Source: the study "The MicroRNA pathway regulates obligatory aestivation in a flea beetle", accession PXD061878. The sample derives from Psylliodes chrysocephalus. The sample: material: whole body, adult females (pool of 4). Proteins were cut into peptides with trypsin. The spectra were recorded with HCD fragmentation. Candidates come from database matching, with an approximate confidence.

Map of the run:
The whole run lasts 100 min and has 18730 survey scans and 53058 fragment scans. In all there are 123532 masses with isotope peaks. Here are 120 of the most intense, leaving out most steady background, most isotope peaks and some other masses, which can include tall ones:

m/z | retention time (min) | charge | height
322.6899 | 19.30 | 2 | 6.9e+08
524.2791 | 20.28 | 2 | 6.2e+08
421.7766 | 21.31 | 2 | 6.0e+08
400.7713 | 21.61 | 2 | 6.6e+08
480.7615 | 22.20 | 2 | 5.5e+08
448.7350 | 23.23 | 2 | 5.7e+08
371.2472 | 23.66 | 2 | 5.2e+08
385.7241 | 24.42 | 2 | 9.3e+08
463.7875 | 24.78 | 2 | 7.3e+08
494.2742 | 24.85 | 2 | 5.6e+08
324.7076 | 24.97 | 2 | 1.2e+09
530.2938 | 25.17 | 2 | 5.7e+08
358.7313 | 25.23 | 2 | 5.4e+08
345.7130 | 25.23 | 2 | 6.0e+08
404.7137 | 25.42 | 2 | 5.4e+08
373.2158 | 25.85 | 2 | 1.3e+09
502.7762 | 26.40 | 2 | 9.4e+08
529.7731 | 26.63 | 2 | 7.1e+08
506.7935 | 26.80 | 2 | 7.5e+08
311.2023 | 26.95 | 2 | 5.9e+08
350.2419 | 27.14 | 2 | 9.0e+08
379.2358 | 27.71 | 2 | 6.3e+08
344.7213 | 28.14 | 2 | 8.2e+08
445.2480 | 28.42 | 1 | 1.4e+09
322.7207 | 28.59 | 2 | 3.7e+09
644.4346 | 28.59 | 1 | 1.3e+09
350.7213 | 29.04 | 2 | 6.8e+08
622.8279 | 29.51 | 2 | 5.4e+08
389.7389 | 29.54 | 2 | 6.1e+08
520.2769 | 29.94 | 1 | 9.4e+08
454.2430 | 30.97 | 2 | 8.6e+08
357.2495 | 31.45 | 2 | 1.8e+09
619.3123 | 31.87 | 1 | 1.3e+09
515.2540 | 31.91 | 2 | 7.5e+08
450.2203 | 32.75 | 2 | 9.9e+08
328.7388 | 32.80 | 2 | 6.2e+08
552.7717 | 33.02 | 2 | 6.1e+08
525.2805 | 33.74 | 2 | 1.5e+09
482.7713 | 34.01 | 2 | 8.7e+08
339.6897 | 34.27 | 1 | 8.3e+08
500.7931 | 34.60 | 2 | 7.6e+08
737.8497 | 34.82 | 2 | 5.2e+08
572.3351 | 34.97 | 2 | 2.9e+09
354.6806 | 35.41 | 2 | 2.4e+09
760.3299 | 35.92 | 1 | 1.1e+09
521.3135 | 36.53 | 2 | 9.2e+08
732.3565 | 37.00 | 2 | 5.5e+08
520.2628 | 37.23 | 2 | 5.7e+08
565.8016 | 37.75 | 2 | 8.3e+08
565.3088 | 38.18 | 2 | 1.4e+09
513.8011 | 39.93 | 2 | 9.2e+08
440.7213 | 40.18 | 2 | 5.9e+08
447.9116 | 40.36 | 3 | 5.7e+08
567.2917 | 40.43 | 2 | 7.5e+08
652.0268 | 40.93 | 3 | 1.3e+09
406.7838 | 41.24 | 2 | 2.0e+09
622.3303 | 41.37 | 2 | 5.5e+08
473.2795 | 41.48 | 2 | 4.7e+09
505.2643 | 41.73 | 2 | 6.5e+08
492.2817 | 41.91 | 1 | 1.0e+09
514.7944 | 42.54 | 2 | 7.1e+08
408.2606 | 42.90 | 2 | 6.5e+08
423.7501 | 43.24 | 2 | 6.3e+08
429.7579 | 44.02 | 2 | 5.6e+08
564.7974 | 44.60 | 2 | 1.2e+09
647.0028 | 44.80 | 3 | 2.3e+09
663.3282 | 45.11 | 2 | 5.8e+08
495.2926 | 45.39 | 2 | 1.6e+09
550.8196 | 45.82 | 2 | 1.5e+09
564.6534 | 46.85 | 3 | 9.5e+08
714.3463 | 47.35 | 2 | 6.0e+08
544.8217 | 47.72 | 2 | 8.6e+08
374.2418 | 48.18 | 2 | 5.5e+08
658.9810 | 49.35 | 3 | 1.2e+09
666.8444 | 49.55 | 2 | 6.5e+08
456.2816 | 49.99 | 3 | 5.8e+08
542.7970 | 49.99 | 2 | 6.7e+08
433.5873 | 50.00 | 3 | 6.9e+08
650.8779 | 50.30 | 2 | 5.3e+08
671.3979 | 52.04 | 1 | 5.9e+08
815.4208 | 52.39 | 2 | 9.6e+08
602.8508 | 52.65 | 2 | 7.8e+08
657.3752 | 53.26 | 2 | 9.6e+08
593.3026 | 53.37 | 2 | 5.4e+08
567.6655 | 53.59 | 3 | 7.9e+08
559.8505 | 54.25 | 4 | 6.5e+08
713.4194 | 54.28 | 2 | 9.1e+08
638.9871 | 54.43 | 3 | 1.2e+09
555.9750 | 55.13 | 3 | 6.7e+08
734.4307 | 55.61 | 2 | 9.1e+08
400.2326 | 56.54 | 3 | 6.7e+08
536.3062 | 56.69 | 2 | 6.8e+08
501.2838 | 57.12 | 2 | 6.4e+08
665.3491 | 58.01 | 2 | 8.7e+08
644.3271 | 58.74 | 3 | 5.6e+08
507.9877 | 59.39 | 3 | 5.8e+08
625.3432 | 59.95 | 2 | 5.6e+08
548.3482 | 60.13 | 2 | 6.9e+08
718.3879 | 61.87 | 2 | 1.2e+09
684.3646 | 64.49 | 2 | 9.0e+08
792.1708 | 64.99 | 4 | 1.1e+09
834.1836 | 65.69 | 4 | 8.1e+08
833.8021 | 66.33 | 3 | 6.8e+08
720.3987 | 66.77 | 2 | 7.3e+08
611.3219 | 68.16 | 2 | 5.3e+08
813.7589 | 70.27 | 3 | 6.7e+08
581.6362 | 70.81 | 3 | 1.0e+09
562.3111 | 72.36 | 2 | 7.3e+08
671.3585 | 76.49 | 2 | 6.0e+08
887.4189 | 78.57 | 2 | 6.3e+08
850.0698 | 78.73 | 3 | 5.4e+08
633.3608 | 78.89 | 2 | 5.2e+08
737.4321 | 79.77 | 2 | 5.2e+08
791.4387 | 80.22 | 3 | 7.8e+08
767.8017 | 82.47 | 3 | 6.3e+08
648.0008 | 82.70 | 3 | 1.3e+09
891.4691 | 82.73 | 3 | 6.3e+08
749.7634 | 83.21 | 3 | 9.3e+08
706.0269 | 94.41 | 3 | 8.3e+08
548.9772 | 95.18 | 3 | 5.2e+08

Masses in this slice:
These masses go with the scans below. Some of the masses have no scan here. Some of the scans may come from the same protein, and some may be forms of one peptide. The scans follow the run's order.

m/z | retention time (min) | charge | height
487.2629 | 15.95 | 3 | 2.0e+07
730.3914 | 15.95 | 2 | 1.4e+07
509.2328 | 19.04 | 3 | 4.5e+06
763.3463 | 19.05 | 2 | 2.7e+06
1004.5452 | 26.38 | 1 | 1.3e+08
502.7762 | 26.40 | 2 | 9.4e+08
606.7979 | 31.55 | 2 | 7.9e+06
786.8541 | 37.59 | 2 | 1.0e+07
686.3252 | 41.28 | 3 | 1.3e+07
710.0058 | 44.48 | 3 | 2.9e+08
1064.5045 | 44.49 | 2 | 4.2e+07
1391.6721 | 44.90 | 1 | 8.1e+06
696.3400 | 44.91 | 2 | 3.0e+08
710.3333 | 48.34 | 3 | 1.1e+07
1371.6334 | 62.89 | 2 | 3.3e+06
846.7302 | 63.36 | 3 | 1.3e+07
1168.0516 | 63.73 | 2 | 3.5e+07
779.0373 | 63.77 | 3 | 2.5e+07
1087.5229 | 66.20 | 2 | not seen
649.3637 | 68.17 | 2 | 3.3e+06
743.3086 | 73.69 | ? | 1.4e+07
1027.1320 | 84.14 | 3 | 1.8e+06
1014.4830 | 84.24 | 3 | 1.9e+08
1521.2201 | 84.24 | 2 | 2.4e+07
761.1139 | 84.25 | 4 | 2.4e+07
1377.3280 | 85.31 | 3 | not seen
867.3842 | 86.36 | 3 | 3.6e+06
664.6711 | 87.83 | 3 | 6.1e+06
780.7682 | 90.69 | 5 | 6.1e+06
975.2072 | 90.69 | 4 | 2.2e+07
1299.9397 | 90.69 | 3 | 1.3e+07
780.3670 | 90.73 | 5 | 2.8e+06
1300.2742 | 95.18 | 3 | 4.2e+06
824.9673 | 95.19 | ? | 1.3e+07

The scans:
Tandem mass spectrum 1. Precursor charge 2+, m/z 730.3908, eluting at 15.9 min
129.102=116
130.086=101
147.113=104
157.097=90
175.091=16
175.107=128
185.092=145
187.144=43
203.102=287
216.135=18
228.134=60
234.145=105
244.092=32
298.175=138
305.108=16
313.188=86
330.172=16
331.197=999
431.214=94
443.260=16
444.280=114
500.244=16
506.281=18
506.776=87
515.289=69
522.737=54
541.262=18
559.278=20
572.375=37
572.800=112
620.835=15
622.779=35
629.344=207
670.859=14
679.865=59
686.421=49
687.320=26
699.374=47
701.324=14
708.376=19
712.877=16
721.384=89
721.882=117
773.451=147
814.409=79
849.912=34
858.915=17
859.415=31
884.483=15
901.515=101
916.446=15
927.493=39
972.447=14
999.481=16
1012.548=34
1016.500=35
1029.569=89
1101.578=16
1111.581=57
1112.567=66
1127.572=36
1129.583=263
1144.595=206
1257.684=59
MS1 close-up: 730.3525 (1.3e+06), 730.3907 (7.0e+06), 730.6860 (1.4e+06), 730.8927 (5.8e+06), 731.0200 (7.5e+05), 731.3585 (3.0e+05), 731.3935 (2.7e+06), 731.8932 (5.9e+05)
Peptide candidates:
1. TTIDQQSNKLPSK (prob. 0.99)
From: Uncharacterized protein (PSYICH_LOCUS2365, A0A9P0CK82)
Ions assigned:
mz,ion
147.113,y1
234.145,y2
331.197,y3
444.280,y4
572.375,y5
686.421,y6
773.451,y7
901.515,y8
1029.569,y9
515.289,y9²⁺
1144.595,y10
572.800,y10²⁺
1257.684,y11
629.344,y11²⁺
679.865,y12²⁺
203.102,b2
431.214,b4
559.278,b5
1016.500,b9
1129.583,b10
129.102,y1-H2O
130.086,y1-NH3
216.135,y2-H2O
313.188,y3-H2O
884.483,y8-NH3
1012.548,y9-NH3
506.281,y9-H2O²⁺
506.776,y9-NH3²⁺
1127.572,y10-NH3
620.835,y11-NH3²⁺
670.859,y12-H2O²⁺
185.092,b2-H2O
298.175,b3-H2O
541.262,b5-H2O
999.481,b9-NH3
500.244,b9-NH3²⁺
1111.581,b10-H2O
1112.567,b10-NH3
175.107,a2
721.384,prec-H2O²⁺
721.882,prec-NH3²⁺
244.092,internal-DQ
443.260,internal-SNKL

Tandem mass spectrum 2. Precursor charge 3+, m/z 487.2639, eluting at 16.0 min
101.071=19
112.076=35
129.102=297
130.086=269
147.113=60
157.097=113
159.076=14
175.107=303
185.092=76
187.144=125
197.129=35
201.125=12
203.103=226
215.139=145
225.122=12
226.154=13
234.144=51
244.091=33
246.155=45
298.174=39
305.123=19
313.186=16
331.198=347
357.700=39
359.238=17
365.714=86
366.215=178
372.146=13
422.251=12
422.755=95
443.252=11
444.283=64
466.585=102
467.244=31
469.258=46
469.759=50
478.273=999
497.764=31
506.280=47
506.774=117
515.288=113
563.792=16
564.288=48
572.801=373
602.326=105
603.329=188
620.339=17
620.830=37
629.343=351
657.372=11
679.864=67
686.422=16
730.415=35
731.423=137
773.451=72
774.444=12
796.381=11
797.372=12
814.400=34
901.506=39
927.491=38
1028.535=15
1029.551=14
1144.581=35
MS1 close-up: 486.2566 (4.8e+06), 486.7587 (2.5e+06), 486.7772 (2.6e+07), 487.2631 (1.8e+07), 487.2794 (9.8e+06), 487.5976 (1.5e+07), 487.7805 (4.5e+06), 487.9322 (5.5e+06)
Same neutral mass as scan 1, in a different charge state and at about the same time. Recurring here: that scan's y4, y6, y7, y8, y9²⁺, y10²⁺, y11²⁺ and y12²⁺.
Peptide candidates:
1. TTIDQQSNKLPSK (prob. 0.99)
From: Uncharacterized protein (PSYICH_LOCUS2365, A0A9P0CK82)
Ions assigned:
mz,ion
147.113,y1
234.144,y2
331.198,y3
444.283,y4
686.422,y6
773.451,y7
901.506,y8
515.288,y9²⁺
572.801,y10²⁺
629.343,y11²⁺
679.864,y12²⁺
203.103,b2
129.102,y1-H2O
130.086,y1-NH3
313.186,y3-H2O
157.097,y3-H2O²⁺
506.280,y9-H2O²⁺
506.774,y9-NH3²⁺
563.792,y10-H2O²⁺
564.288,y10-NH3²⁺
620.339,y11-H2O²⁺
620.830,y11-NH3²⁺
185.092,b2-H2O
298.174,b3-H2O
175.107,a2
187.144,internal-TI-CO
197.129,internal-TI-H2O
215.139,internal-TI
244.091,internal-DQ
101.071,immonium Q

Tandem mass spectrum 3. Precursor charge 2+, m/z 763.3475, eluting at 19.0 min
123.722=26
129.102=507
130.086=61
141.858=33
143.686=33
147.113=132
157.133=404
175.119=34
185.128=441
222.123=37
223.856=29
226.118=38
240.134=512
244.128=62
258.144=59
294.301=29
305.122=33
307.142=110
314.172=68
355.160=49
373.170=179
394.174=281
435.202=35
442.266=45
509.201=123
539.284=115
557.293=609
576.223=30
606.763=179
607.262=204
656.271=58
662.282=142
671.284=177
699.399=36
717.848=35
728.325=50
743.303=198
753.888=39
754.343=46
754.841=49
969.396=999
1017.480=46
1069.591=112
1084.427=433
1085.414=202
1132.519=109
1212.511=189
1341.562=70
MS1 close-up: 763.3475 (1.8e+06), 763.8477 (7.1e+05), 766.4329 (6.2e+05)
Peptide candidates:
1. ALEKDPESFDSC[Carbamidomethyl]K (prob. 0.99)
From: Uncharacterized protein (PSYICH_LOCUS2365, A0A9P0CK82)
Ions assigned:
mz,ion
147.113,y1
307.142,y2
394.174,y3
509.201,y4
656.271,y5
743.303,y6
969.396,y8
1084.427,y9
1212.511,y10
606.763,y10²⁺
1341.562,y11
671.284,y11²⁺
185.128,b2
314.172,b3
442.266,b4
557.293,b5
1017.480,b9
1132.519,b10
129.102,y1-H2O
130.086,y1-NH3
662.282,y11-H2O²⁺
539.284,b5-H2O
157.133,a2
754.343,prec-H2O²⁺
754.841,prec-NH3²⁺
240.134,internal-EK-H2O
244.128,internal-KD
258.144,internal-EK
355.160,internal-EKD-H2O
373.170,internal-EKD
607.262,y10²⁺ iso1

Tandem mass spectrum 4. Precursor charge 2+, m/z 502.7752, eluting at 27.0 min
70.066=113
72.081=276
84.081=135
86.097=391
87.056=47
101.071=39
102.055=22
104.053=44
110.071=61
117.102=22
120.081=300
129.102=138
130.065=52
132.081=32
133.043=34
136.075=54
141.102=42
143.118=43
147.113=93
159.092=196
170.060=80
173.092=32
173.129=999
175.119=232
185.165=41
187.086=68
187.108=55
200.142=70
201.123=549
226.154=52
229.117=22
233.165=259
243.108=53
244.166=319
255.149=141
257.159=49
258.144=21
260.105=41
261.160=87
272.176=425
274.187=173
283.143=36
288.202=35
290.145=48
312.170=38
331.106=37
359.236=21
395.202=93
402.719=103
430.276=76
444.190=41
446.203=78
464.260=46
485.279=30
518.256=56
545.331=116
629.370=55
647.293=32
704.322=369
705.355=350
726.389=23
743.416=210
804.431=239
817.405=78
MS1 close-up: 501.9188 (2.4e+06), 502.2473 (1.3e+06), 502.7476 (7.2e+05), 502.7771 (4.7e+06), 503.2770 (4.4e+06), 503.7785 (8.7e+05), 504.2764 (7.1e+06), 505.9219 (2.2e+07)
Peptide candidates:
1. SLVC[Carbamidomethyl]STLPK (prob. 0.99)
From: Uncharacterized protein (PSYICH_LOCUS2365, A0A9P0CK82)
Ions assigned:
mz,ion
147.113,y1
244.166,y2
545.331,y5
705.355,y6
804.431,y7
402.719,y7²⁺
201.123,b2
129.102,y1-H2O
226.154,y2-H2O
173.129,a2
260.105,internal-VC[Carbamidomethyl]
70.066,immonium P
72.081,immonium V
84.081,immonium K-NH3
86.097,immonium L/I
133.043,immonium C(cam)

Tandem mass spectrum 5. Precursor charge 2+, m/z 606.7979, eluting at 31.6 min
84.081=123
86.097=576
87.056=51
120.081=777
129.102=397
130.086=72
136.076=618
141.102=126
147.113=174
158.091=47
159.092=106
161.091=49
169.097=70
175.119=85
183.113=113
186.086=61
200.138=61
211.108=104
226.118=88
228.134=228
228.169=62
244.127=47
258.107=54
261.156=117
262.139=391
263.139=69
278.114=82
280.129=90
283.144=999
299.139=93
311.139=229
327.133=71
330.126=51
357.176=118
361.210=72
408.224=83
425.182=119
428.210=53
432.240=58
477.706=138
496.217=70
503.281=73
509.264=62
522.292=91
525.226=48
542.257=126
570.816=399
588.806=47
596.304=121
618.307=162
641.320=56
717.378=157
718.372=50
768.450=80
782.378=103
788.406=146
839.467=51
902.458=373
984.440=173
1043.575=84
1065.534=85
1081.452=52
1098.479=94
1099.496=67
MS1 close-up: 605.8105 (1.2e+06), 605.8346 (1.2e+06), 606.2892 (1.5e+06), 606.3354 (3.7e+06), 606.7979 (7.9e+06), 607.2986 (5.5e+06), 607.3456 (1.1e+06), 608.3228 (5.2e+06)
Peptide candidates:
1. FYNAVDAAVKD (prob. 0.99)
From: Uncharacterized protein (PSYICH_LOCUS2365, A0A9P0CK82)
Ions assigned:
mz,ion
262.139,y2
361.210,y3
432.240,y4
503.281,y5
618.307,y6
717.378,y7
788.406,y8
902.458,y9
1065.534,y10
311.139,b2
425.182,b3
496.217,b4
244.127,y2-H2O
283.144,a2
158.091,internal-NA-CO
186.086,internal-NA
228.169,internal-VK
258.107,internal-DAA
278.114,internal-YN
357.176,internal-AVDA
84.081,immonium K-NH3
87.056,immonium N
120.081,immonium F
136.076,immonium Y

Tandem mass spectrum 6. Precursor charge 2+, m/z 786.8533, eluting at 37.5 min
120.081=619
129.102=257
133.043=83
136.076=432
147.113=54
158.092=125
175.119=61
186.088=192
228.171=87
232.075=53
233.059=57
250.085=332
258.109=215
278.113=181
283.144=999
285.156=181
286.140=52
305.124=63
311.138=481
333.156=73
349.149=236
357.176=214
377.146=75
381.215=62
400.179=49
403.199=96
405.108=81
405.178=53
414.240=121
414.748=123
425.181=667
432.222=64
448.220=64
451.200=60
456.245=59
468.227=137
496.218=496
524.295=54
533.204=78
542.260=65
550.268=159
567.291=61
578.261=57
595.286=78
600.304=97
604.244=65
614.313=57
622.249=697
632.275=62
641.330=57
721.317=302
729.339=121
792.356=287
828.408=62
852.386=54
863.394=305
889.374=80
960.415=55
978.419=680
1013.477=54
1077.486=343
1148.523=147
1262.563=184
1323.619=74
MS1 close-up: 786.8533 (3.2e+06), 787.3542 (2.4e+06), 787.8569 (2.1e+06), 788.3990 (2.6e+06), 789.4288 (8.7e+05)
Against scan 5, the neutral mass is about 360.11 Da heavier. Shared peaks include that scan's b2, b3 and b4. Moved by the same mass: scan 5's y2 to 622.249 (y5 here), y3 to 721.317 (y6 here), y4 to 792.356 (y7 here), y5 to 863.394 (y8 here), y6 to 978.419 (y9 here).
Peptide candidates:
1. FYNAVDAAVKDEC[Carbamidomethyl]A (prob. 0.99)
From: Uncharacterized protein (PSYICH_LOCUS2365, A0A9P0CK82)
Ions assigned:
mz,ion
250.085,y2
622.249,y5
721.317,y6
792.356,y7
863.394,y8
978.419,y9
1077.486,y10
1148.523,y11
1262.563,y12
311.138,b2
425.181,b3
496.218,b4
595.286,b5
852.386,b8
1323.619,b12
232.075,y2-H2O
604.244,y5-H2O
960.415,y9-H2O
578.261,b5-NH3
283.144,a2
468.227,a4
567.291,a5
158.092,internal-NA-CO
186.088,internal-NA
228.171,internal-VK
258.109,internal-DAA
278.113,internal-YN
285.156,internal-NAV
286.140,internal-AVD
349.149,internal-YNA
357.176,internal-AVDA
400.179,internal-NAVD
405.108,internal-DEC[Carbamidomethyl]
448.220,internal-YNAV
533.204,internal-KDEC[Carbamidomethyl]
120.081,immonium F
133.043,immonium C(cam)
136.076,immonium Y

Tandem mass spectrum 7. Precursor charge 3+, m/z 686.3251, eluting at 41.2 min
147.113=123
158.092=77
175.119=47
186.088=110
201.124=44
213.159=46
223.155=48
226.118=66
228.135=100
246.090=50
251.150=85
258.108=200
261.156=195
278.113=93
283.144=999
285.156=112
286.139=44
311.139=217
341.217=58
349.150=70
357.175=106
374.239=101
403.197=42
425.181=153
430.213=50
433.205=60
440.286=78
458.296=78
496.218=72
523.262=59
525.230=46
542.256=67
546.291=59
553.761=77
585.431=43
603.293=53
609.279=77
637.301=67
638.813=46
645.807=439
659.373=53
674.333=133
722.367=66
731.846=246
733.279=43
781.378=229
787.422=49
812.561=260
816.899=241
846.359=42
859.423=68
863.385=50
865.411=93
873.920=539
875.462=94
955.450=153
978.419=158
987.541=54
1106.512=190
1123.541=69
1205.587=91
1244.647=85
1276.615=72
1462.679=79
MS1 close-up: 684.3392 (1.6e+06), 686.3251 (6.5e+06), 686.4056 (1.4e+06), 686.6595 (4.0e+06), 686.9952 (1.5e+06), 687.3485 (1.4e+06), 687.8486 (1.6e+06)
Compared with scan 6, the neutral mass is about 484.26 Da heavier. The peaks in common include that scan's b2, b3 and b4. Shifted by that mass: that scan's y5 to 1106.512 (y9 here), y6 to 1205.587 (y10 here), y7 to 1276.615 (y11 here), y9 to 1462.679 (y13 here).
Peptide candidates:
1. FYNAVDAAVKDEC[Carbamidomethyl]AELNK (prob. 0.99)
From: Uncharacterized protein (PSYICH_LOCUS2365, A0A9P0CK82)
Ions assigned:
mz,ion
147.113,y1
261.156,y2
374.239,y3
863.385,y7
978.419,y8
1106.512,y9
553.761,y9²⁺
1205.587,y10
603.293,y10²⁺
1276.615,y11
638.813,y11²⁺
674.333,y12²⁺
1462.679,y13
731.846,y13²⁺
781.378,y14²⁺
816.899,y15²⁺
873.920,y16²⁺
955.450,y17²⁺
637.301,y17³⁺
311.139,b2
425.181,b3
496.218,b4
846.359,y7-NH3
865.411,y16-NH3²⁺
283.144,a2
158.092,internal-NA-CO
186.088,internal-NA
228.135,internal-LN
258.108,internal-DAA
278.113,internal-YN
285.156,internal-NAV
286.139,internal-AVD
349.150,internal-YNA
357.175,internal-ELN

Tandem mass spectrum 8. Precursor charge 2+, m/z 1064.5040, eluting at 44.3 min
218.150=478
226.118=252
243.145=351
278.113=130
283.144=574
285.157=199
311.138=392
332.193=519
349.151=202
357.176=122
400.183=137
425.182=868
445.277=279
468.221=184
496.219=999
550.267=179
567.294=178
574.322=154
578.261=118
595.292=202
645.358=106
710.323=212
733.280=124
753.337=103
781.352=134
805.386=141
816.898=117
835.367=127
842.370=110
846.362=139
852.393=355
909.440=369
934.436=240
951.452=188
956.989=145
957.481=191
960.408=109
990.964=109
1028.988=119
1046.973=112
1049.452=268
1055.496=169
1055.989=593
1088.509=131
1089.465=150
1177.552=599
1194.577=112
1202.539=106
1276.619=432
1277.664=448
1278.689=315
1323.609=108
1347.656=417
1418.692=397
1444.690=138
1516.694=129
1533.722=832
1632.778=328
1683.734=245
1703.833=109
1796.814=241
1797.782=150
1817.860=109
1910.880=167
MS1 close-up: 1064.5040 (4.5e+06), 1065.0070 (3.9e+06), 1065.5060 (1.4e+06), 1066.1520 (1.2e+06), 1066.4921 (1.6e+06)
Relative to scan 7, the neutral mass is about 71.04 Da heavier. Shared peaks include that scan's b2, b3 and b4. Moved by the same mass: scan 7's y1 to 218.150 (y2 here), y2 to 332.193 (y3 here), y3 to 445.277 (y4 here), y7 to 934.436 (y8 here), y8 to 1049.452 (y9 here).
Peptide candidates:
1. FYNAVDAAVKDEC[Carbamidomethyl]AELNKA (prob. 0.99)
From: Uncharacterized protein (PSYICH_LOCUS2365, A0A9P0CK82)
Ions assigned:
mz,ion
218.150,y2
332.193,y3
445.277,y4
574.322,y5
645.358,y6
805.386,y7
934.436,y8
1049.452,y9
1177.552,y10
1276.619,y11
1347.656,y12
1418.692,y13
1533.722,y14
1632.778,y15
816.898,y15²⁺
1703.833,y16
1817.860,y17
909.440,y17²⁺
990.964,y18²⁺
311.138,b2
425.182,b3
496.219,b4
595.292,b5
710.323,b6
781.352,b7
852.393,b8
951.452,b9
1194.577,b11
1323.609,b12
1683.734,b15
842.370,b15²⁺
1796.814,b16
1516.694,y14-NH3
578.261,b5-NH3
835.367,b8-NH3
283.144,a2
468.221,a4
567.294,a5
1055.496,prec-H2O²⁺
1055.989,prec-NH3²⁺
243.145,internal-NK
278.113,internal-YN
285.157,internal-NAV
349.151,internal-YNA
357.176,internal-ELN
400.183,internal-NAVD

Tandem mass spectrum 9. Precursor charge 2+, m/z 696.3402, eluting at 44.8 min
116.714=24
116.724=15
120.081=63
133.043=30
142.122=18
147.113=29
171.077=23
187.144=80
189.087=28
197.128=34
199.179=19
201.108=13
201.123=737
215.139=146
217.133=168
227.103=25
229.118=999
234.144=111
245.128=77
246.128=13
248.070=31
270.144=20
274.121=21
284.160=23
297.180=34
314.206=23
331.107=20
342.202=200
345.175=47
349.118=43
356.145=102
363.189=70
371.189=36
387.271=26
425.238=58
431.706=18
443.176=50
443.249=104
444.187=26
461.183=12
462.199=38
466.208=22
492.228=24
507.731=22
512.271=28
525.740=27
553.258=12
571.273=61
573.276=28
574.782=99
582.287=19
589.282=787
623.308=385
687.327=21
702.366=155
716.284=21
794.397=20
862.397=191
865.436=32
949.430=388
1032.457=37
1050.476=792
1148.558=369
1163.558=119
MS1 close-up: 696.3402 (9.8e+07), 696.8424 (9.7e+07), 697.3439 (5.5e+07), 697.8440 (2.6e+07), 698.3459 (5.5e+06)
Peptide candidates:
1. DLITSC[Carbamidomethyl]LPEESK (prob. 0.99)
From: Uncharacterized protein (PSYICH_LOCUS2365, A0A9P0CK82)
Ions assigned:
mz,ion
147.113,y1
234.144,y2
363.189,y3
492.228,y4
589.282,y5
702.366,y6
862.397,y7
431.706,y7²⁺
949.430,y8
1050.476,y9
525.740,y9²⁺
1163.558,y10
582.287,y10²⁺
229.118,b2
342.202,b3
443.249,b4
345.175,y3-H2O
571.273,y5-H2O
466.208,y8-H2O²⁺
1032.457,y9-H2O
573.276,y10-H2O²⁺
425.238,b4-H2O
512.271,b5-H2O
201.123,a2
314.206,a3
687.327,prec-H2O²⁺
171.077,internal-TS-H2O
187.144,internal-IT-CO
189.087,internal-TS
197.128,internal-IT-H2O
215.139,internal-IT
227.103,internal-PE
246.128,internal-C[Carbamidomethyl]L-CO
248.070,internal-SC[Carbamidomethyl]
274.121,internal-C[Carbamidomethyl]L
331.107,internal-TSC[Carbamidomethyl]-H2O
349.118,internal-TSC[Carbamidomethyl]
356.145,internal-PEE
443.176,internal-PEES
462.199,internal-ITSC[Carbamidomethyl]
133.043,immonium C(cam)

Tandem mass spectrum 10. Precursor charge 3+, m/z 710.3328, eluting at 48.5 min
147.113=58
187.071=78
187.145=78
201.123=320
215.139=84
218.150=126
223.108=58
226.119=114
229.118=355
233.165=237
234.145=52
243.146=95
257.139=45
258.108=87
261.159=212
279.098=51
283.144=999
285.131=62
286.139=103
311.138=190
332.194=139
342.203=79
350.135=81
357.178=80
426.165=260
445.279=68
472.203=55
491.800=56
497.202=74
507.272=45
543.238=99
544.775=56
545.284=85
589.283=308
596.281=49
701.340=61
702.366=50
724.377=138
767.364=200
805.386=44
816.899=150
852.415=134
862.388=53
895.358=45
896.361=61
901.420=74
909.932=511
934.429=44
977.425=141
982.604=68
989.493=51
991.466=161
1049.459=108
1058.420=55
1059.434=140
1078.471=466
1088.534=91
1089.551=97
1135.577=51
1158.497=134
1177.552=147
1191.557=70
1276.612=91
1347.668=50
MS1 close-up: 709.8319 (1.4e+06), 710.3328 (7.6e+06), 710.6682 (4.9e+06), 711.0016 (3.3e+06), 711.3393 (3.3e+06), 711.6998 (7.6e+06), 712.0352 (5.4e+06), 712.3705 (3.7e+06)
Relative to scan 8, this peptide measures about 0.98 Da heavier. Recurring here: scan 8's y4, y7, y8, y9, y10, y11, y12 and y15²⁺. Moved by the same mass, divided by the ion's charge: scan 8's b3 to 426.165, b4 to 497.202, b5 to 596.281, y17²⁺ to 909.932, y18²⁺ to 991.466.
Peptide candidates:
1. FYN[Deamidated]AVDAAVKDEC[Carbamidomethyl]AELNKA (prob. 0.99)
From: Uncharacterized protein (PSYICH_LOCUS2365, A0A9P0CK82)
Ions assigned:
mz,ion
218.150,y2
332.194,y3
445.279,y4
805.386,y7
934.429,y8
1049.459,y9
1177.552,y10
589.283,y10²⁺
1276.612,y11
1347.668,y12
767.364,y14²⁺
816.899,y15²⁺
852.415,y16²⁺
909.932,y17²⁺
991.466,y18²⁺
311.138,b2
426.165,b3
497.202,b4
596.281,b5
201.123,y2-NH3
701.340,y13-NH3²⁺
901.420,y17-NH3²⁺
283.144,a2
187.071,internal-N[Deamidated]A
243.146,internal-NK
258.108,internal-DAA
279.098,internal-YN[Deamidated]
286.139,internal-N[Deamidated]AV
350.135,internal-YN[Deamidated]A
357.178,internal-ELN

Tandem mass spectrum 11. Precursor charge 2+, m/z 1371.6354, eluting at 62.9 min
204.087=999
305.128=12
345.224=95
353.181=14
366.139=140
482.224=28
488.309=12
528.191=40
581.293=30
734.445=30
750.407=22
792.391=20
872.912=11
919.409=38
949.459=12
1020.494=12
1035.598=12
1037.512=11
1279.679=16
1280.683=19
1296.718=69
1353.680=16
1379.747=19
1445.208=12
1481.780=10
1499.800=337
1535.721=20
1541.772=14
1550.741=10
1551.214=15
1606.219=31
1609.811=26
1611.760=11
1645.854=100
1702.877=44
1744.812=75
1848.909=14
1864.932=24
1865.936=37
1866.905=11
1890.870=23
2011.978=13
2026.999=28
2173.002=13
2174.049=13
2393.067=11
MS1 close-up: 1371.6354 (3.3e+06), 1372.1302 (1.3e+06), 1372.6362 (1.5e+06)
Peptide candidates:
1. FN[Glycan:HexNAc4Hex3Fuc1]STLFVDIIK with an M+1 precursor (prob. 0.90)
From: Uncharacterized protein (PSYICH_LOCUS2365, A0A9P0CK82)
Ions assigned:
mz,ion
488.309,y4
734.445,y6
1035.598,y9
1037.512,b9
792.391,b7-NH3
1020.494,b9-NH3
204.087,ox HexNAc
366.139,ox HexHexNAc
528.191,ox Hex2HexNAc
750.407,Y1²⁺
1296.718,Y0
1499.800,Y1
1645.854,Y1+Fuc
1702.877,Y2
1848.909,Y2+Fuc
1864.932,Y3
2026.999,Y4
1865.936,Y3 iso1

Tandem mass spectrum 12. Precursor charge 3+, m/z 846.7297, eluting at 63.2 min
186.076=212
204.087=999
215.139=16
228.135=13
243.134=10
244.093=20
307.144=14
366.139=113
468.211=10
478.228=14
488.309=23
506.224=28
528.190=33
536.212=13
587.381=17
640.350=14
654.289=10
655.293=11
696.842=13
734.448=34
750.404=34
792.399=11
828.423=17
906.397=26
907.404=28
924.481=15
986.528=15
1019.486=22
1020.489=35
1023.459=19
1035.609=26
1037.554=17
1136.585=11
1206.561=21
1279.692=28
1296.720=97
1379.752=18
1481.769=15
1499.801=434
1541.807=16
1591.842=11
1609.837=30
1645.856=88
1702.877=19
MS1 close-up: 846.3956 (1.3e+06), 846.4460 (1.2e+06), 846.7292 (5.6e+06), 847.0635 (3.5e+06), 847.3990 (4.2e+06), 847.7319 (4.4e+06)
Peptide candidates:
1. FN[Glycan:HexNAc3Hex3Fuc1]STLFVDIIK (prob. 0.90)
From: Uncharacterized protein (PSYICH_LOCUS2365, A0A9P0CK82)
Ions assigned:
mz,ion
488.309,y4
587.381,y5
734.448,y6
1035.609,y9
792.399,b7-NH3
907.404,b8-NH3
1020.489,b9-NH3
186.076,ox HexNAc-H2O
204.087,ox HexNAc
366.139,ox HexHexNAc
528.190,ox Hex2HexNAc
750.404,Y1²⁺
1296.720,Y0
1499.801,Y1
1645.856,Y1+Fuc
1702.877,Y2
215.139,internal-TL

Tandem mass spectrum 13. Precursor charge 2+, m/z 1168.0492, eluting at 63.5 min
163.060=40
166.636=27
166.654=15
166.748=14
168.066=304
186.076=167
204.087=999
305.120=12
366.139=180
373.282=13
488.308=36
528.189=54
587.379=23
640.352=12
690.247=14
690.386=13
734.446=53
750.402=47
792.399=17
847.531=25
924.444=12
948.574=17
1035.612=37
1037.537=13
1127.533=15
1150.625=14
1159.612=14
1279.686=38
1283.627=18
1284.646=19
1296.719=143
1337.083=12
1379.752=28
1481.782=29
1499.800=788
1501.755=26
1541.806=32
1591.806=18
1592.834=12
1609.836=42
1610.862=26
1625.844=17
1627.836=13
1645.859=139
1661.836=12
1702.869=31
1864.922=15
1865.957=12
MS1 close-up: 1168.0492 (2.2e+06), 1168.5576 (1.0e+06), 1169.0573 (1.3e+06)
Peptide candidates:
1. FN[Glycan:HexNAc2Hex3Fuc1]STLFVDIIK (prob. 0.90)
From: Uncharacterized protein (PSYICH_LOCUS2365, A0A9P0CK82)
Ions assigned:
mz,ion
373.282,y3
488.308,y4
587.379,y5
734.446,y6
847.531,y7
948.574,y8
1035.612,y9
924.444,b8
1037.537,b9
1150.625,b10
792.399,b7-NH3
168.066,ox HexNAc-2H2O
186.076,ox HexNAc-H2O
204.087,ox HexNAc
366.139,ox HexHexNAc
528.189,ox Hex2HexNAc
750.402,Y1²⁺
1296.719,Y0
1499.800,Y1
1645.859,Y1+Fuc
1702.869,Y2
1864.922,Y3

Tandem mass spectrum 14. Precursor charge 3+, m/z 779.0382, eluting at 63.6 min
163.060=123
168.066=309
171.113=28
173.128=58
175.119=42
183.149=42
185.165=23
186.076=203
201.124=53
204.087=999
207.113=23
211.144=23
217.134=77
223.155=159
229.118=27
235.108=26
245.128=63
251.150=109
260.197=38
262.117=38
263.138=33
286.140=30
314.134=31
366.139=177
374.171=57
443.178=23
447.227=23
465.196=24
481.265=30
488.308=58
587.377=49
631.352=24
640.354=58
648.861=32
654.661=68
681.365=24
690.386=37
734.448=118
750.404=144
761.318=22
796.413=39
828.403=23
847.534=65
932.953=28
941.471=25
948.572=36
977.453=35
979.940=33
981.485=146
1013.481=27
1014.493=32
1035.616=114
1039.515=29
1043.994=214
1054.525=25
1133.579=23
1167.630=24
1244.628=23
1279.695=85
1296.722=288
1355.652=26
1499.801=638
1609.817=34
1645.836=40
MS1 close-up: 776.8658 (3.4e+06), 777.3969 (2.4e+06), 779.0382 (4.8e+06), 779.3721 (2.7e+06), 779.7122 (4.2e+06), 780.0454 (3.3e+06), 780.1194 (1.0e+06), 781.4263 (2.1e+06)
Peptide candidates:
1. FN[Glycan:HexNAc2Hex3Fuc1]STLFVDIIK (prob. 0.90)
From: Uncharacterized protein (PSYICH_LOCUS2365, A0A9P0CK82)
Ions assigned:
mz,ion
260.197,y2
488.308,y4
587.377,y5
734.448,y6
847.534,y7
948.572,y8
1035.616,y9
262.117,b2
1133.579,b10-NH3
168.066,ox HexNAc-2H2O
186.076,ox HexNAc-H2O
204.087,ox HexNAc
366.139,ox HexHexNAc
648.861,Y0²⁺
750.404,Y1²⁺
932.953,Y3²⁺
1296.722,Y0
1499.801,Y1
1645.836,Y1+Fuc
201.124,internal-DI-CO
229.118,internal-DI

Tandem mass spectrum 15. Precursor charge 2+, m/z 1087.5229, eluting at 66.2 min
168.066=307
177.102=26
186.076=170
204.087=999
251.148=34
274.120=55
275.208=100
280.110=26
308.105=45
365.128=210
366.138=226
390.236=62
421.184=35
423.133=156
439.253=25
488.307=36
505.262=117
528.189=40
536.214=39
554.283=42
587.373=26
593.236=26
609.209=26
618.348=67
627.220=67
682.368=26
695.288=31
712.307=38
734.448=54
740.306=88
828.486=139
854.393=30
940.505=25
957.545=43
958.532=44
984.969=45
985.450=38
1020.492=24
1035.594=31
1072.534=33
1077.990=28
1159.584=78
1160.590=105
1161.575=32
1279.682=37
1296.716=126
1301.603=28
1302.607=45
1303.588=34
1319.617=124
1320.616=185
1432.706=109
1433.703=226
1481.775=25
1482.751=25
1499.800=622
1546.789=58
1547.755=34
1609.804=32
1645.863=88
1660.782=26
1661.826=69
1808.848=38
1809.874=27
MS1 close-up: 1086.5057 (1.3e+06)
Peptide candidates:
1. FN[Glycan:HexNAc2Hex2Fuc1]STLFVDIIK with an M+1 precursor (prob. 0.90)
From: Uncharacterized protein (PSYICH_LOCUS2365, A0A9P0CK82)
Ions assigned:
mz,ion
488.307,y4
587.373,y5
734.448,y6
1035.594,y9
1020.492,b9-NH3
168.066,ox HexNAc-2H2O
186.076,ox HexNAc-H2O
204.087,ox HexNAc
366.138,ox HexHexNAc
528.189,ox Hex2HexNAc
1296.716,Y0
1499.800,Y1
1645.863,Y1+Fuc

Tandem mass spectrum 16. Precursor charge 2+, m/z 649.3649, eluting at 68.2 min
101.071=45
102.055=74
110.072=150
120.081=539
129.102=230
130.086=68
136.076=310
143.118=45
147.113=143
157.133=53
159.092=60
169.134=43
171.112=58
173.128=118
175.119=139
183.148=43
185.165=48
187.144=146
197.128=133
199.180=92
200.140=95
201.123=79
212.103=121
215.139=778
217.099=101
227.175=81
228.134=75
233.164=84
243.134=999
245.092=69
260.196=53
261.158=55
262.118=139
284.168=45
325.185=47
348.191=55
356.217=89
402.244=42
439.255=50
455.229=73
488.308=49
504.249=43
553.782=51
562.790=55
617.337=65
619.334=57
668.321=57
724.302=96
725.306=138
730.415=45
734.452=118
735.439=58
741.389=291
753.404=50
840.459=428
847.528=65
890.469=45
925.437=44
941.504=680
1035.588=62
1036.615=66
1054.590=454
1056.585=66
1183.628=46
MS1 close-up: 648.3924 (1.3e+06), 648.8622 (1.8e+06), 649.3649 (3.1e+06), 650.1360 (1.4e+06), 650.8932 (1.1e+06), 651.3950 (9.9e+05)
Peptide candidates:
1. FNSTLFVDIIK with an M+1 precursor (prob. 0.90)
From: Uncharacterized protein (PSYICH_LOCUS2365, A0A9P0CK82)
Ions assigned:
mz,ion
147.113,y1
260.196,y2
488.308,y4
847.528,y7
262.118,b2
129.102,y1-H2O
130.086,y1-NH3
245.092,b2-NH3
120.081,immonium F

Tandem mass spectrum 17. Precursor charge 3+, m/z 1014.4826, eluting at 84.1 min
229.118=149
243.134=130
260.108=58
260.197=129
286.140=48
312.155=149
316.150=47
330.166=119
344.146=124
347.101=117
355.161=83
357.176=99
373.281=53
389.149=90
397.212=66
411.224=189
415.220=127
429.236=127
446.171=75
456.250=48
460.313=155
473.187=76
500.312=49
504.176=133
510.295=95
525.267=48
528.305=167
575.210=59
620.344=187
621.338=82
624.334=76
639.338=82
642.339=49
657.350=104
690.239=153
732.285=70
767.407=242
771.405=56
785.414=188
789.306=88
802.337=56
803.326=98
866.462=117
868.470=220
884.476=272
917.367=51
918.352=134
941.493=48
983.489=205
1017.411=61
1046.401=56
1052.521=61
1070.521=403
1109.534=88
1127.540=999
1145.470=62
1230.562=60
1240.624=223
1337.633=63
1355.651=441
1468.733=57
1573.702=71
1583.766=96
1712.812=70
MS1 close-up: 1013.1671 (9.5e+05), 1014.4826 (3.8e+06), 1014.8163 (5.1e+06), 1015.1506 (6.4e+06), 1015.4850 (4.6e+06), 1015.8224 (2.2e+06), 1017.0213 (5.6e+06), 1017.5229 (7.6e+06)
Peptide candidates:
1. IESVVEQVGEC[Carbamidomethyl]VEDIDLGSDTFC[Carbamidomethyl]SLIK (prob. 0.99)
From: Uncharacterized protein (PSYICH_LOCUS2365, A0A9P0CK82)
Ions assigned:
mz,ion
260.197,y2
373.281,y3
460.313,y4
620.344,y5
767.407,y6
868.470,y7
983.489,y8
1127.540,y10
1240.624,y11
1355.651,y12
1468.733,y13
1583.766,y14
1712.812,y15
243.134,b2
330.166,b3
429.236,b4
528.305,b5
657.350,b6
785.414,b7
884.476,b8
941.493,b9
1230.562,b11
1573.702,b14
1109.534,y10-H2O
1337.633,y12-H2O
312.155,b3-H2O
411.224,b4-H2O
510.295,b5-H2O
639.338,b6-H2O
866.462,b8-H2O
1052.521,b10-H2O
500.312,a5
229.118,internal-VE
260.108,internal-C[Carbamidomethyl]V
286.140,internal-VGE
316.150,internal-ESV
344.146,internal-VED
347.101,internal-GEC[Carbamidomethyl]
357.176,internal-VEQ
389.149,internal-EC[Carbamidomethyl]V
415.220,internal-ESVV
446.171,internal-VGEC[Carbamidomethyl]
473.187,internal-EDID
504.176,internal-C[Carbamidomethyl]VED

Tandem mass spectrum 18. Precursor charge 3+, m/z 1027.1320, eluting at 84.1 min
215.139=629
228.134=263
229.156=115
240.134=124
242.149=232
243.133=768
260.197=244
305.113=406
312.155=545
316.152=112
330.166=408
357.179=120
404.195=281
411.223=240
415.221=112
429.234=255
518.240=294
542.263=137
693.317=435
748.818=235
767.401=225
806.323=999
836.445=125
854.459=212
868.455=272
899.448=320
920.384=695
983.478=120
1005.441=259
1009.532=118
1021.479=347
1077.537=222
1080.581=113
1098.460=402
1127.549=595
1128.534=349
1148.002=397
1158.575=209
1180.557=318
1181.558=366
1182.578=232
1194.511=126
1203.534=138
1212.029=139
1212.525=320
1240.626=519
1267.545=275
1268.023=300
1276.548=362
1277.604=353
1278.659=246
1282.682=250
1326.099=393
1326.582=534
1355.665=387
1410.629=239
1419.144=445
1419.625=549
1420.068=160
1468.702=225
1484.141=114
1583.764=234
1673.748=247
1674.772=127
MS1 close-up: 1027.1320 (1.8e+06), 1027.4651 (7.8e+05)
Relative to scan 17, this peptide measures about 37.95 Da heavier. The peaks in common include scan 17's y2, y6, y7, y8, y10, y11, y12 and y14.
Peptide candidates:
1. IESVVEQVGEC[Carbamidomethyl]VEDIDLGSDTFC[Carbamidomethyl]SLIK, carrying a potassium ion in place of a proton (+37.956 Da) at an undetermined site (prob. 0.90)
From: Uncharacterized protein (PSYICH_LOCUS2365, A0A9P0CK82)
Ions assigned:
mz,ion
260.197,y2
767.401,y6
868.455,y7
983.478,y8
1127.549,y10
1240.626,y11
1355.665,y12
1583.764,y14
1005.441,y17²⁺
1098.460,y19²⁺
1148.002,y20²⁺
1212.029,y21²⁺
1276.548,y22²⁺
1326.099,y23²⁺
1419.144,y25²⁺
243.133,b2
330.166,b3
429.234,b4
1203.534,y21-NH3²⁺
1267.545,y22-H2O²⁺
1268.023,y22-NH3²⁺
1410.629,y25-NH3²⁺
312.155,b3-H2O
411.223,b4-H2O
215.139,a2
1021.479,prec-NH3³⁺
228.134,internal-QV
316.152,internal-ESV
357.179,internal-VEQ
415.221,internal-ESVV
1212.525,y21²⁺ iso1

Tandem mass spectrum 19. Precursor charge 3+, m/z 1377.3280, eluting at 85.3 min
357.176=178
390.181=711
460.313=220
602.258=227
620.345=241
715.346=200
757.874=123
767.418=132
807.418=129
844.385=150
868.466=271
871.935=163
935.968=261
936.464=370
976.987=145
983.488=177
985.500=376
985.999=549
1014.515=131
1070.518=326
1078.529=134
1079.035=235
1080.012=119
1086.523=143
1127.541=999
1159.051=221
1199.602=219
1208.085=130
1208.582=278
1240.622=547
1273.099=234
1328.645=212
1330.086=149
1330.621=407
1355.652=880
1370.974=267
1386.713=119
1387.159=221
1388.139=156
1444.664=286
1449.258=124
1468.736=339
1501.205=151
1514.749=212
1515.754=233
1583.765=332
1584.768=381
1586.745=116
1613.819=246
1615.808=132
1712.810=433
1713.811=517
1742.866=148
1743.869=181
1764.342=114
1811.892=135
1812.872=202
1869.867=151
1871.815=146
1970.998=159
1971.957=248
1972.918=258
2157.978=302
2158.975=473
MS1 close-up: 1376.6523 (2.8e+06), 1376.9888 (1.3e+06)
Peptide candidates:
1. TKC[Carbamidomethyl]PDIENKIESVVEQ[Deamidated]VGEC[Carbamidomethyl]VEDIDLGSDTFC[Carbamidomethyl]SLIK with an M+2 precursor (prob. 0.75)
2. TKC[Carbamidomethyl]PDIENKIESVVEQVGEC[Carbamidomethyl]VEDIDLGSDTFC[Carbamidomethyl]SLIK with an M+3 precursor (prob. 0.10)
Either deamidation, or the instrument picked a heavier isotope.
From: Uncharacterized protein (PSYICH_LOCUS2365, A0A9P0CK82)
Ions assigned (top candidate):
mz,ion
460.313,y4
620.345,y5
767.418,y6
868.466,y7
983.488,y8
1070.518,y9
1127.541,y10
1240.622,y11
1355.652,y12
1468.736,y13
1583.765,y14
1712.810,y15
1811.892,y16
2157.978,y19
1869.867,y33²⁺
390.181,b3
602.258,b5
715.346,b6
844.385,b7
1086.523,b9
1199.602,b10
1328.645,b11
1514.749,b13
757.874,b13²⁺
1613.819,b14
807.418,b14²⁺
1742.866,b15
871.935,b15²⁺
936.464,b16²⁺
1970.998,b17
985.999,b17²⁺
1014.515,b18²⁺
1079.035,b19²⁺
1159.051,b20²⁺
1208.582,b21²⁺
1273.099,b22²⁺
1330.621,b23²⁺
1387.159,b24²⁺
1444.664,b25²⁺
1501.205,b26²⁺
1812.872,y32-NH3²⁺
976.987,b17-H2O²⁺
1370.974,prec-NH3³⁺
357.176,internal-IEN
1515.754,b13 iso1
1584.768,y14 iso1
1713.811,y15 iso1
1743.869,b15 iso1
2158.975,y19 iso1

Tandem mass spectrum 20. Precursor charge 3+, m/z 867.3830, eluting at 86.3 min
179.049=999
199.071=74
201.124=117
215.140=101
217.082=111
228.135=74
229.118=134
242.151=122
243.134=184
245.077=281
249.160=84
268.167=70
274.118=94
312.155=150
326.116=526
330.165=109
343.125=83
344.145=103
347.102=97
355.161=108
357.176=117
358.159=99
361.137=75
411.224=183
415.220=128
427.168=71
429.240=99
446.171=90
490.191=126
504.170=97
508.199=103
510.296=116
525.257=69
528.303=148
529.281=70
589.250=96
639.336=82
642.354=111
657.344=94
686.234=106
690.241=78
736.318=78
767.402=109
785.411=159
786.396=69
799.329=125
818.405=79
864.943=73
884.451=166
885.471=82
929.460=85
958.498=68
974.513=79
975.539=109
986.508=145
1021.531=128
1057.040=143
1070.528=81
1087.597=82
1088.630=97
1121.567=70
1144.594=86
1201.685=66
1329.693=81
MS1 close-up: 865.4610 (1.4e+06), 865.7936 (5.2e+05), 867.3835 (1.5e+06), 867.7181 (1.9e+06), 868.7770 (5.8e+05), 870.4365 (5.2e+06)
Against scan 17, the neutral mass is about 441.30 Da lighter. The peaks in common include that scan's b2, b3, b4, b5, b6 and b7. Moved by the same mass: scan 17's y5 to 179.049 (y1 here), y6 to 326.116 (y2 here), y7 to 427.168 (y3 here), y10 to 686.234 (y6 here), y11 to 799.329 (y7 here).
Peptide candidates:
1. IESVVEQVGEC[Carbamidomethyl]VEDIDLGSDTFC[Carbamidomethyl] (prob. 0.99)
From: Uncharacterized protein (PSYICH_LOCUS2365, A0A9P0CK82)
Ions assigned:
mz,ion
179.049,y1
326.116,y2
427.168,y3
686.234,y6
799.329,y7
243.134,b2
330.165,b3
429.240,b4
528.303,b5
657.344,b6
785.411,b7
1070.528,b10
312.155,b3-H2O
411.224,b4-H2O
510.296,b5-H2O
639.336,b6-H2O
767.402,b7-H2O
215.140,a2
199.071,internal-ES-H2O
201.124,internal-VE-CO
217.082,internal-ES
228.135,internal-QV
229.118,internal-VE
245.077,internal-ED
344.145,internal-VED
347.102,internal-GEC[Carbamidomethyl]
357.176,internal-VEQ
358.159,internal-EDI
361.137,internal-GSDT
415.220,internal-ESVV
446.171,internal-VGEC[Carbamidomethyl]

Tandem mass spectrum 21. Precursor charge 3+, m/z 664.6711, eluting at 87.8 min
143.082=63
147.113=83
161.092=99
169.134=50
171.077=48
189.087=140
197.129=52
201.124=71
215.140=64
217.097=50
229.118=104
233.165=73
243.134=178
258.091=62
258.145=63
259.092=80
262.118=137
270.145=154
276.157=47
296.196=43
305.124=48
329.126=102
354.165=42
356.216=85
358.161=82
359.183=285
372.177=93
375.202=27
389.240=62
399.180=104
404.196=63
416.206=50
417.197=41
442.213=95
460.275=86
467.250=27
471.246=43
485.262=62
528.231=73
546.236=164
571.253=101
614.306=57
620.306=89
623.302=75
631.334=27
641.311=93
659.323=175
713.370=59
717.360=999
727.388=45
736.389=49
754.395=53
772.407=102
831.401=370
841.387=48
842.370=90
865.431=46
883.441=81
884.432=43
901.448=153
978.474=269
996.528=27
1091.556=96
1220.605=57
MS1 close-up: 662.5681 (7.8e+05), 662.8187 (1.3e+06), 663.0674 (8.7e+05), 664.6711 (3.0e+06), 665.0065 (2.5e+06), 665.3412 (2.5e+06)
Peptide candidates:
1. STVEEILELFNPC[Carbamidomethyl]ALEK (prob. 0.99)
From: Uncharacterized protein (PSYICH_LOCUS2365, A0A9P0CK82)
Ions assigned:
mz,ion
147.113,y1
276.157,y2
389.240,y3
460.275,y4
620.306,y5
717.360,y6
359.183,y6²⁺
831.401,y7
416.206,y7²⁺
978.474,y8
1091.556,y9
1220.605,y10
189.087,b2
417.197,b4
546.236,b5
659.323,b6
772.407,b7
901.448,b8
258.145,y2-H2O
171.077,b2-H2O
270.145,b3-H2O
528.231,b5-H2O
641.311,b6-H2O
754.395,b7-H2O
883.441,b8-H2O
996.528,b9-H2O
161.092,a2
201.124,internal-TV
215.140,internal-EI-CO
229.118,internal-VE
243.134,internal-EI
258.091,internal-PC[Carbamidomethyl]
259.092,internal-EE
262.118,internal-FN
329.126,internal-PC[Carbamidomethyl]A
354.165,internal-EEI-H2O
356.216,internal-EIL
358.161,internal-VEE
372.177,internal-EEI
375.202,internal-LFN
442.213,internal-PC[Carbamidomethyl]AL
471.246,internal-VEEI
485.262,internal-EEIL
571.253,internal-PC[Carbamidomethyl]ALE

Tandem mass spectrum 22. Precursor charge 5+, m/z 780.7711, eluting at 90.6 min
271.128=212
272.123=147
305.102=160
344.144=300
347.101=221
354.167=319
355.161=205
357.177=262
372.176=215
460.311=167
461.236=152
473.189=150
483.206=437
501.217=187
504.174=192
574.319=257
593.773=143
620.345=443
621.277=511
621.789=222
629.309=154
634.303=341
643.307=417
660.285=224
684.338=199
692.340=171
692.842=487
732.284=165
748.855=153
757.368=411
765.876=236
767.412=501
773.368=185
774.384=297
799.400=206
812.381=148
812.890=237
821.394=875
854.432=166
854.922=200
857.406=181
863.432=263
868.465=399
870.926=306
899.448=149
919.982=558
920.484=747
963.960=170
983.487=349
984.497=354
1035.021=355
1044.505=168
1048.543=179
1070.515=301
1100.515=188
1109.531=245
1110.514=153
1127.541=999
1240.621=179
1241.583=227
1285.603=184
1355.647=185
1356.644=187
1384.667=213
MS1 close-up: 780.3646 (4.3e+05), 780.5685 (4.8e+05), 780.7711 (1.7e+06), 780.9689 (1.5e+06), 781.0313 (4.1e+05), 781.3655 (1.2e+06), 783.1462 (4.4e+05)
Peptide candidates:
1. C[Carbamidomethyl]PDIENKIESVVEQVGEC[Carbamidomethyl]VEDIDLGSDTFC[Carbamidomethyl]SLIK with an M+2 precursor (prob. 0.99)
From: Uncharacterized protein (PSYICH_LOCUS2365, A0A9P0CK82)
Ions assigned:
mz,ion
460.311,y4
620.345,y5
767.412,y6
868.465,y7
983.487,y8
1070.515,y9
1127.541,y10
1240.621,y11
1355.647,y12
1356.644,y24²⁺
593.773,b10²⁺
1285.603,b11
643.307,b11²⁺
1384.667,b12
692.842,b12²⁺
757.368,b13²⁺
821.394,b14²⁺
870.926,b15²⁺
899.448,b16²⁺
963.960,b17²⁺
1109.531,y10-H2O
1110.514,y10-NH3
634.303,b11-H2O²⁺
684.338,b12-NH3²⁺
748.855,b13-NH3²⁺
812.381,b14-H2O²⁺
812.890,b14-NH3²⁺
344.144,internal-VED
347.101,internal-GEC[Carbamidomethyl]
357.177,internal-IEN
473.189,internal-EDID
504.174,internal-C[Carbamidomethyl]VED
984.497,y8 iso1

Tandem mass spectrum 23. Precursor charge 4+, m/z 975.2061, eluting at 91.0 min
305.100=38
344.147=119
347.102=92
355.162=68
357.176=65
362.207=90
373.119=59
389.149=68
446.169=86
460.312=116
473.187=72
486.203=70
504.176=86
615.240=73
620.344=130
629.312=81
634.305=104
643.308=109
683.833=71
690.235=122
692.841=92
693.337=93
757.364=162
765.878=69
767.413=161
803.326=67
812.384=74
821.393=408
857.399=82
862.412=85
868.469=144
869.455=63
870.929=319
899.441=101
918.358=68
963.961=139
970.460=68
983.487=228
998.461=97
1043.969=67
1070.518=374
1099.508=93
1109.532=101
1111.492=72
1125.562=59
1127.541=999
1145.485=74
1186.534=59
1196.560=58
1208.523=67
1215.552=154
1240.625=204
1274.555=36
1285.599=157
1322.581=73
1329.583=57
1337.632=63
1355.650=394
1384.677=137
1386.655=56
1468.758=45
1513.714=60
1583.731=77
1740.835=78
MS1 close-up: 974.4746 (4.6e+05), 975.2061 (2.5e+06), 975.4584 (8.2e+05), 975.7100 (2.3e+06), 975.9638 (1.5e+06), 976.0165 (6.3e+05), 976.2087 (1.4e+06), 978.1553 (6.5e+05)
Against scan 17, this peptide measures about 856.37 Da heavier. The peaks in common include that scan's y4, y5, y6, y7, y8, y10, y11 and y12. Moved by the same mass: scan 17's b2 to 1099.508 (b9 here), b3 to 1186.534 (b10 here), b4 to 1285.599 (b11 here), b5 to 1384.677 (b12 here), b6 to 1513.714 (b13 here).
Peptide candidates:
1. C[Carbamidomethyl]PDIENKIESVVEQVGEC[Carbamidomethyl]VEDIDLGSDTFC[Carbamidomethyl]SLIK (prob. 0.99)
From: Uncharacterized protein (PSYICH_LOCUS2365, A0A9P0CK82)
Ions assigned:
mz,ion
460.312,y4
620.344,y5
767.413,y6
868.469,y7
983.487,y8
1070.518,y9
1127.541,y10
1240.625,y11
1355.650,y12
373.119,b3
486.203,b4
615.240,b5
970.460,b8
1099.508,b9
1186.534,b10
1285.599,b11
643.308,b11²⁺
1384.677,b12
692.841,b12²⁺
1513.714,b13
757.364,b13²⁺
821.393,b14²⁺
1740.835,b15
870.929,b15²⁺
899.441,b16²⁺
963.961,b17²⁺
1043.969,b18²⁺
1215.552,b21²⁺
1329.583,b23²⁺
1109.532,y10-H2O
1337.632,y12-H2O
634.305,b11-H2O²⁺
683.833,b12-H2O²⁺
812.384,b14-H2O²⁺
862.412,b15-NH3²⁺
344.147,internal-VED
347.102,internal-GEC[Carbamidomethyl]
357.176,internal-IEN
389.149,internal-EC[Carbamidomethyl]V
446.169,internal-VGEC[Carbamidomethyl]
473.187,internal-EDID
504.176,internal-C[Carbamidomethyl]VED
693.337,b12²⁺ iso1

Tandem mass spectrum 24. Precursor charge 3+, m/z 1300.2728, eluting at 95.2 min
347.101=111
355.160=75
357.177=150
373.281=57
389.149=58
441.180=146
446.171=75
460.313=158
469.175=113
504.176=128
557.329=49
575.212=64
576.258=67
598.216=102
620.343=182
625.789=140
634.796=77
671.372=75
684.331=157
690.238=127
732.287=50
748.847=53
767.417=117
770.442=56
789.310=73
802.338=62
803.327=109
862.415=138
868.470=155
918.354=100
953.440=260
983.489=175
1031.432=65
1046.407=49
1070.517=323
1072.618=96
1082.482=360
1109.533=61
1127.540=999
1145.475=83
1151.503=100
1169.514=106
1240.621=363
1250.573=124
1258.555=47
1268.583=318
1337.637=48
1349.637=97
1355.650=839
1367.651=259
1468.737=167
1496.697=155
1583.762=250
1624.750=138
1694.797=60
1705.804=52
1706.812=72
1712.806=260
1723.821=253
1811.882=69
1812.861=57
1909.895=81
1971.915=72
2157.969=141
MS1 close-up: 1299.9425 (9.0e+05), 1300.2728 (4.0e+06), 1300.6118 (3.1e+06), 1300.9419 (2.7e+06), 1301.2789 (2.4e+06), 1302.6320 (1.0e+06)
Peptide candidates:
1. C[Carbamidomethyl]PDIENKIESVVEQVGEC[Carbamidomethyl]VEDIDLGSDTFC[Carbamidomethyl]SLIK with an M+1 precursor (prob. 0.90)
2. C[Carbamidomethyl]PDIEN[Deamidated]KIESVVEQVGEC[Carbamidomethyl]VEDIDLGSDTFC[Carbamidomethyl]SLIK (prob. 0.05)
Either deamidation, or the instrument picked a heavier isotope.
From: Uncharacterized protein (PSYICH_LOCUS2365, A0A9P0CK82)
Ions assigned (top candidate):
mz,ion
373.281,y3
460.313,y4
620.343,y5
767.417,y6
983.489,y8
1070.517,y9
1127.540,y10
1240.621,y11
1355.650,y12
1468.737,y13
1583.762,y14
1712.806,y15
1811.882,y16
1971.915,y17
2157.969,y19
1706.812,y30²⁺
1109.533,y10-H2O
1337.637,y12-H2O
1694.797,y15-H2O
953.440,b8-NH3
1082.482,b9-NH3
1169.514,b10-NH3
1268.583,b11-NH3
634.796,b11-NH3²⁺
1367.651,b12-NH3
684.331,b12-NH3²⁺
1496.697,b13-NH3
748.847,b13-NH3²⁺
1624.750,b14-NH3
1723.821,b15-NH3
862.415,b15-NH3²⁺
1909.895,b17-NH3
347.101,internal-GEC[Carbamidomethyl]
357.177,internal-IEN
389.149,internal-EC[Carbamidomethyl]V
446.171,internal-VGEC[Carbamidomethyl]
504.176,internal-C[Carbamidomethyl]VED

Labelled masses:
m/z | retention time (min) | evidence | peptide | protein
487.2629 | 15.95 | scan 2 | TTIDQQSNKLPSK | Uncharacterized protein (A0A9P0CK82)
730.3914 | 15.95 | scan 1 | TTIDQQSNKLPSK | Uncharacterized protein (A0A9P0CK82)
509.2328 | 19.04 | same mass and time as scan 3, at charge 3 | ALEKDPESFDSC[Carbamidomethyl]K | Uncharacterized protein (A0A9P0CK82)
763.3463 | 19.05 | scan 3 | ALEKDPESFDSC[Carbamidomethyl]K | Uncharacterized protein (A0A9P0CK82)
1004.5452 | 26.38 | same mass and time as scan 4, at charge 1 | SLVC[Carbamidomethyl]STLPK | Uncharacterized protein (A0A9P0CK82)
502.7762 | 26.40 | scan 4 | SLVC[Carbamidomethyl]STLPK | Uncharacterized protein (A0A9P0CK82)
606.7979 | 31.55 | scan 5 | FYNAVDAAVKD | Uncharacterized protein (A0A9P0CK82)
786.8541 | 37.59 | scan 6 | FYNAVDAAVKDEC[Carbamidomethyl]A | Uncharacterized protein (A0A9P0CK82)
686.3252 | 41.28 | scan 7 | FYNAVDAAVKDEC[Carbamidomethyl]AELNK | Uncharacterized protein (A0A9P0CK82)
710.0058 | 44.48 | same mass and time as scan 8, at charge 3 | FYNAVDAAVKDEC[Carbamidomethyl]AELNKA | Uncharacterized protein (A0A9P0CK82)
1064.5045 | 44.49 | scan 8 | FYNAVDAAVKDEC[Carbamidomethyl]AELNKA | Uncharacterized protein (A0A9P0CK82)
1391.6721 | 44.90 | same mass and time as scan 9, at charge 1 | DLITSC[Carbamidomethyl]LPEESK | Uncharacterized protein (A0A9P0CK82)
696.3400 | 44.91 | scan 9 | DLITSC[Carbamidomethyl]LPEESK | Uncharacterized protein (A0A9P0CK82)
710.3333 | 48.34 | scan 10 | FYN[Deamidated]AVDAAVKDEC[Carbamidomethyl]AELNKA | Uncharacterized protein (A0A9P0CK82)
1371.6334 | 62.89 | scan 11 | FN[Glycan:HexNAc4Hex3Fuc1]STLFVDIIK with an M+1 precursor | Uncharacterized protein (A0A9P0CK82)
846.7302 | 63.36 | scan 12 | FN[Glycan:HexNAc3Hex3Fuc1]STLFVDIIK | Uncharacterized protein (A0A9P0CK82)
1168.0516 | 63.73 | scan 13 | FN[Glycan:HexNAc2Hex3Fuc1]STLFVDIIK | Uncharacterized protein (A0A9P0CK82)
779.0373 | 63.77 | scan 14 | FN[Glycan:HexNAc2Hex3Fuc1]STLFVDIIK | Uncharacterized protein (A0A9P0CK82)
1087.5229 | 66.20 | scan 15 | FN[Glycan:HexNAc2Hex2Fuc1]STLFVDIIK with an M+1 precursor | Uncharacterized protein (A0A9P0CK82)
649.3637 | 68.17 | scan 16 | FNSTLFVDIIK with an M+1 precursor | Uncharacterized protein (A0A9P0CK82)
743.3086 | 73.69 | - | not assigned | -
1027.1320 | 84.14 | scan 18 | IESVVEQVGEC[Carbamidomethyl]VEDIDLGSDTFC[Carbamidomethyl]SLIK with a potassium ion in place of a proton (+37.956 Da); the site is not settled | Uncharacterized protein (A0A9P0CK82)
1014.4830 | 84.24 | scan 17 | IESVVEQVGEC[Carbamidomethyl]VEDIDLGSDTFC[Carbamidomethyl]SLIK | Uncharacterized protein (A0A9P0CK82)
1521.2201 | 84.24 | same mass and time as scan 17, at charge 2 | IESVVEQVGEC[Carbamidomethyl]VEDIDLGSDTFC[Carbamidomethyl]SLIK | Uncharacterized protein (A0A9P0CK82)
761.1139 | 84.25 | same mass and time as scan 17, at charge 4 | IESVVEQVGEC[Carbamidomethyl]VEDIDLGSDTFC[Carbamidomethyl]SLIK | Uncharacterized protein (A0A9P0CK82)
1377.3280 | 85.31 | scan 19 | TKC[Carbamidomethyl]PDIENKIESVVEQ[Deamidated]VGEC[Carbamidomethyl]VEDIDLGSDTFC[Carbamidomethyl]SLIK with an M+2 precursor (uncertain) | Uncharacterized protein (A0A9P0CK82)
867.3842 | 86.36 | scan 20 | IESVVEQVGEC[Carbamidomethyl]VEDIDLGSDTFC[Carbamidomethyl] | Uncharacterized protein (A0A9P0CK82)
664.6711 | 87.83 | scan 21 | STVEEILELFNPC[Carbamidomethyl]ALEK | Uncharacterized protein (A0A9P0CK82)
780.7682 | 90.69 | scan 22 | C[Carbamidomethyl]PDIENKIESVVEQVGEC[Carbamidomethyl]VEDIDLGSDTFC[Carbamidomethyl]SLIK with an M+2 precursor | Uncharacterized protein (A0A9P0CK82)
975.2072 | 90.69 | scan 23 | C[Carbamidomethyl]PDIENKIESVVEQVGEC[Carbamidomethyl]VEDIDLGSDTFC[Carbamidomethyl]SLIK | Uncharacterized protein (A0A9P0CK82)
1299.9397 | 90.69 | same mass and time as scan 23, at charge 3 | C[Carbamidomethyl]PDIENKIESVVEQVGEC[Carbamidomethyl]VEDIDLGSDTFC[Carbamidomethyl]SLIK | Uncharacterized protein (A0A9P0CK82)
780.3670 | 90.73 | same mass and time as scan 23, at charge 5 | C[Carbamidomethyl]PDIENKIESVVEQVGEC[Carbamidomethyl]VEDIDLGSDTFC[Carbamidomethyl]SLIK | Uncharacterized protein (A0A9P0CK82)
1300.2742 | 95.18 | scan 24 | C[Carbamidomethyl]PDIENKIESVVEQVGEC[Carbamidomethyl]VEDIDLGSDTFC[Carbamidomethyl]SLIK with an M+1 precursor | Uncharacterized protein (A0A9P0CK82)
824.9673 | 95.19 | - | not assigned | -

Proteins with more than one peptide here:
- Scans 1, 2, 3, 4, 5, 6, 7, 8, 9, 10, 11, 12, 13, 14, 15, 16, 17, 18, 19, 20, 21, 22, 23 and 24: 14 peptides of Uncharacterized protein (PSYICH_LOCUS2365, A0A9P0CK82). These scans cover residues 43-53, 60-95, 107-118, 138-163, 167-188 and 213-231 of its 231 residues.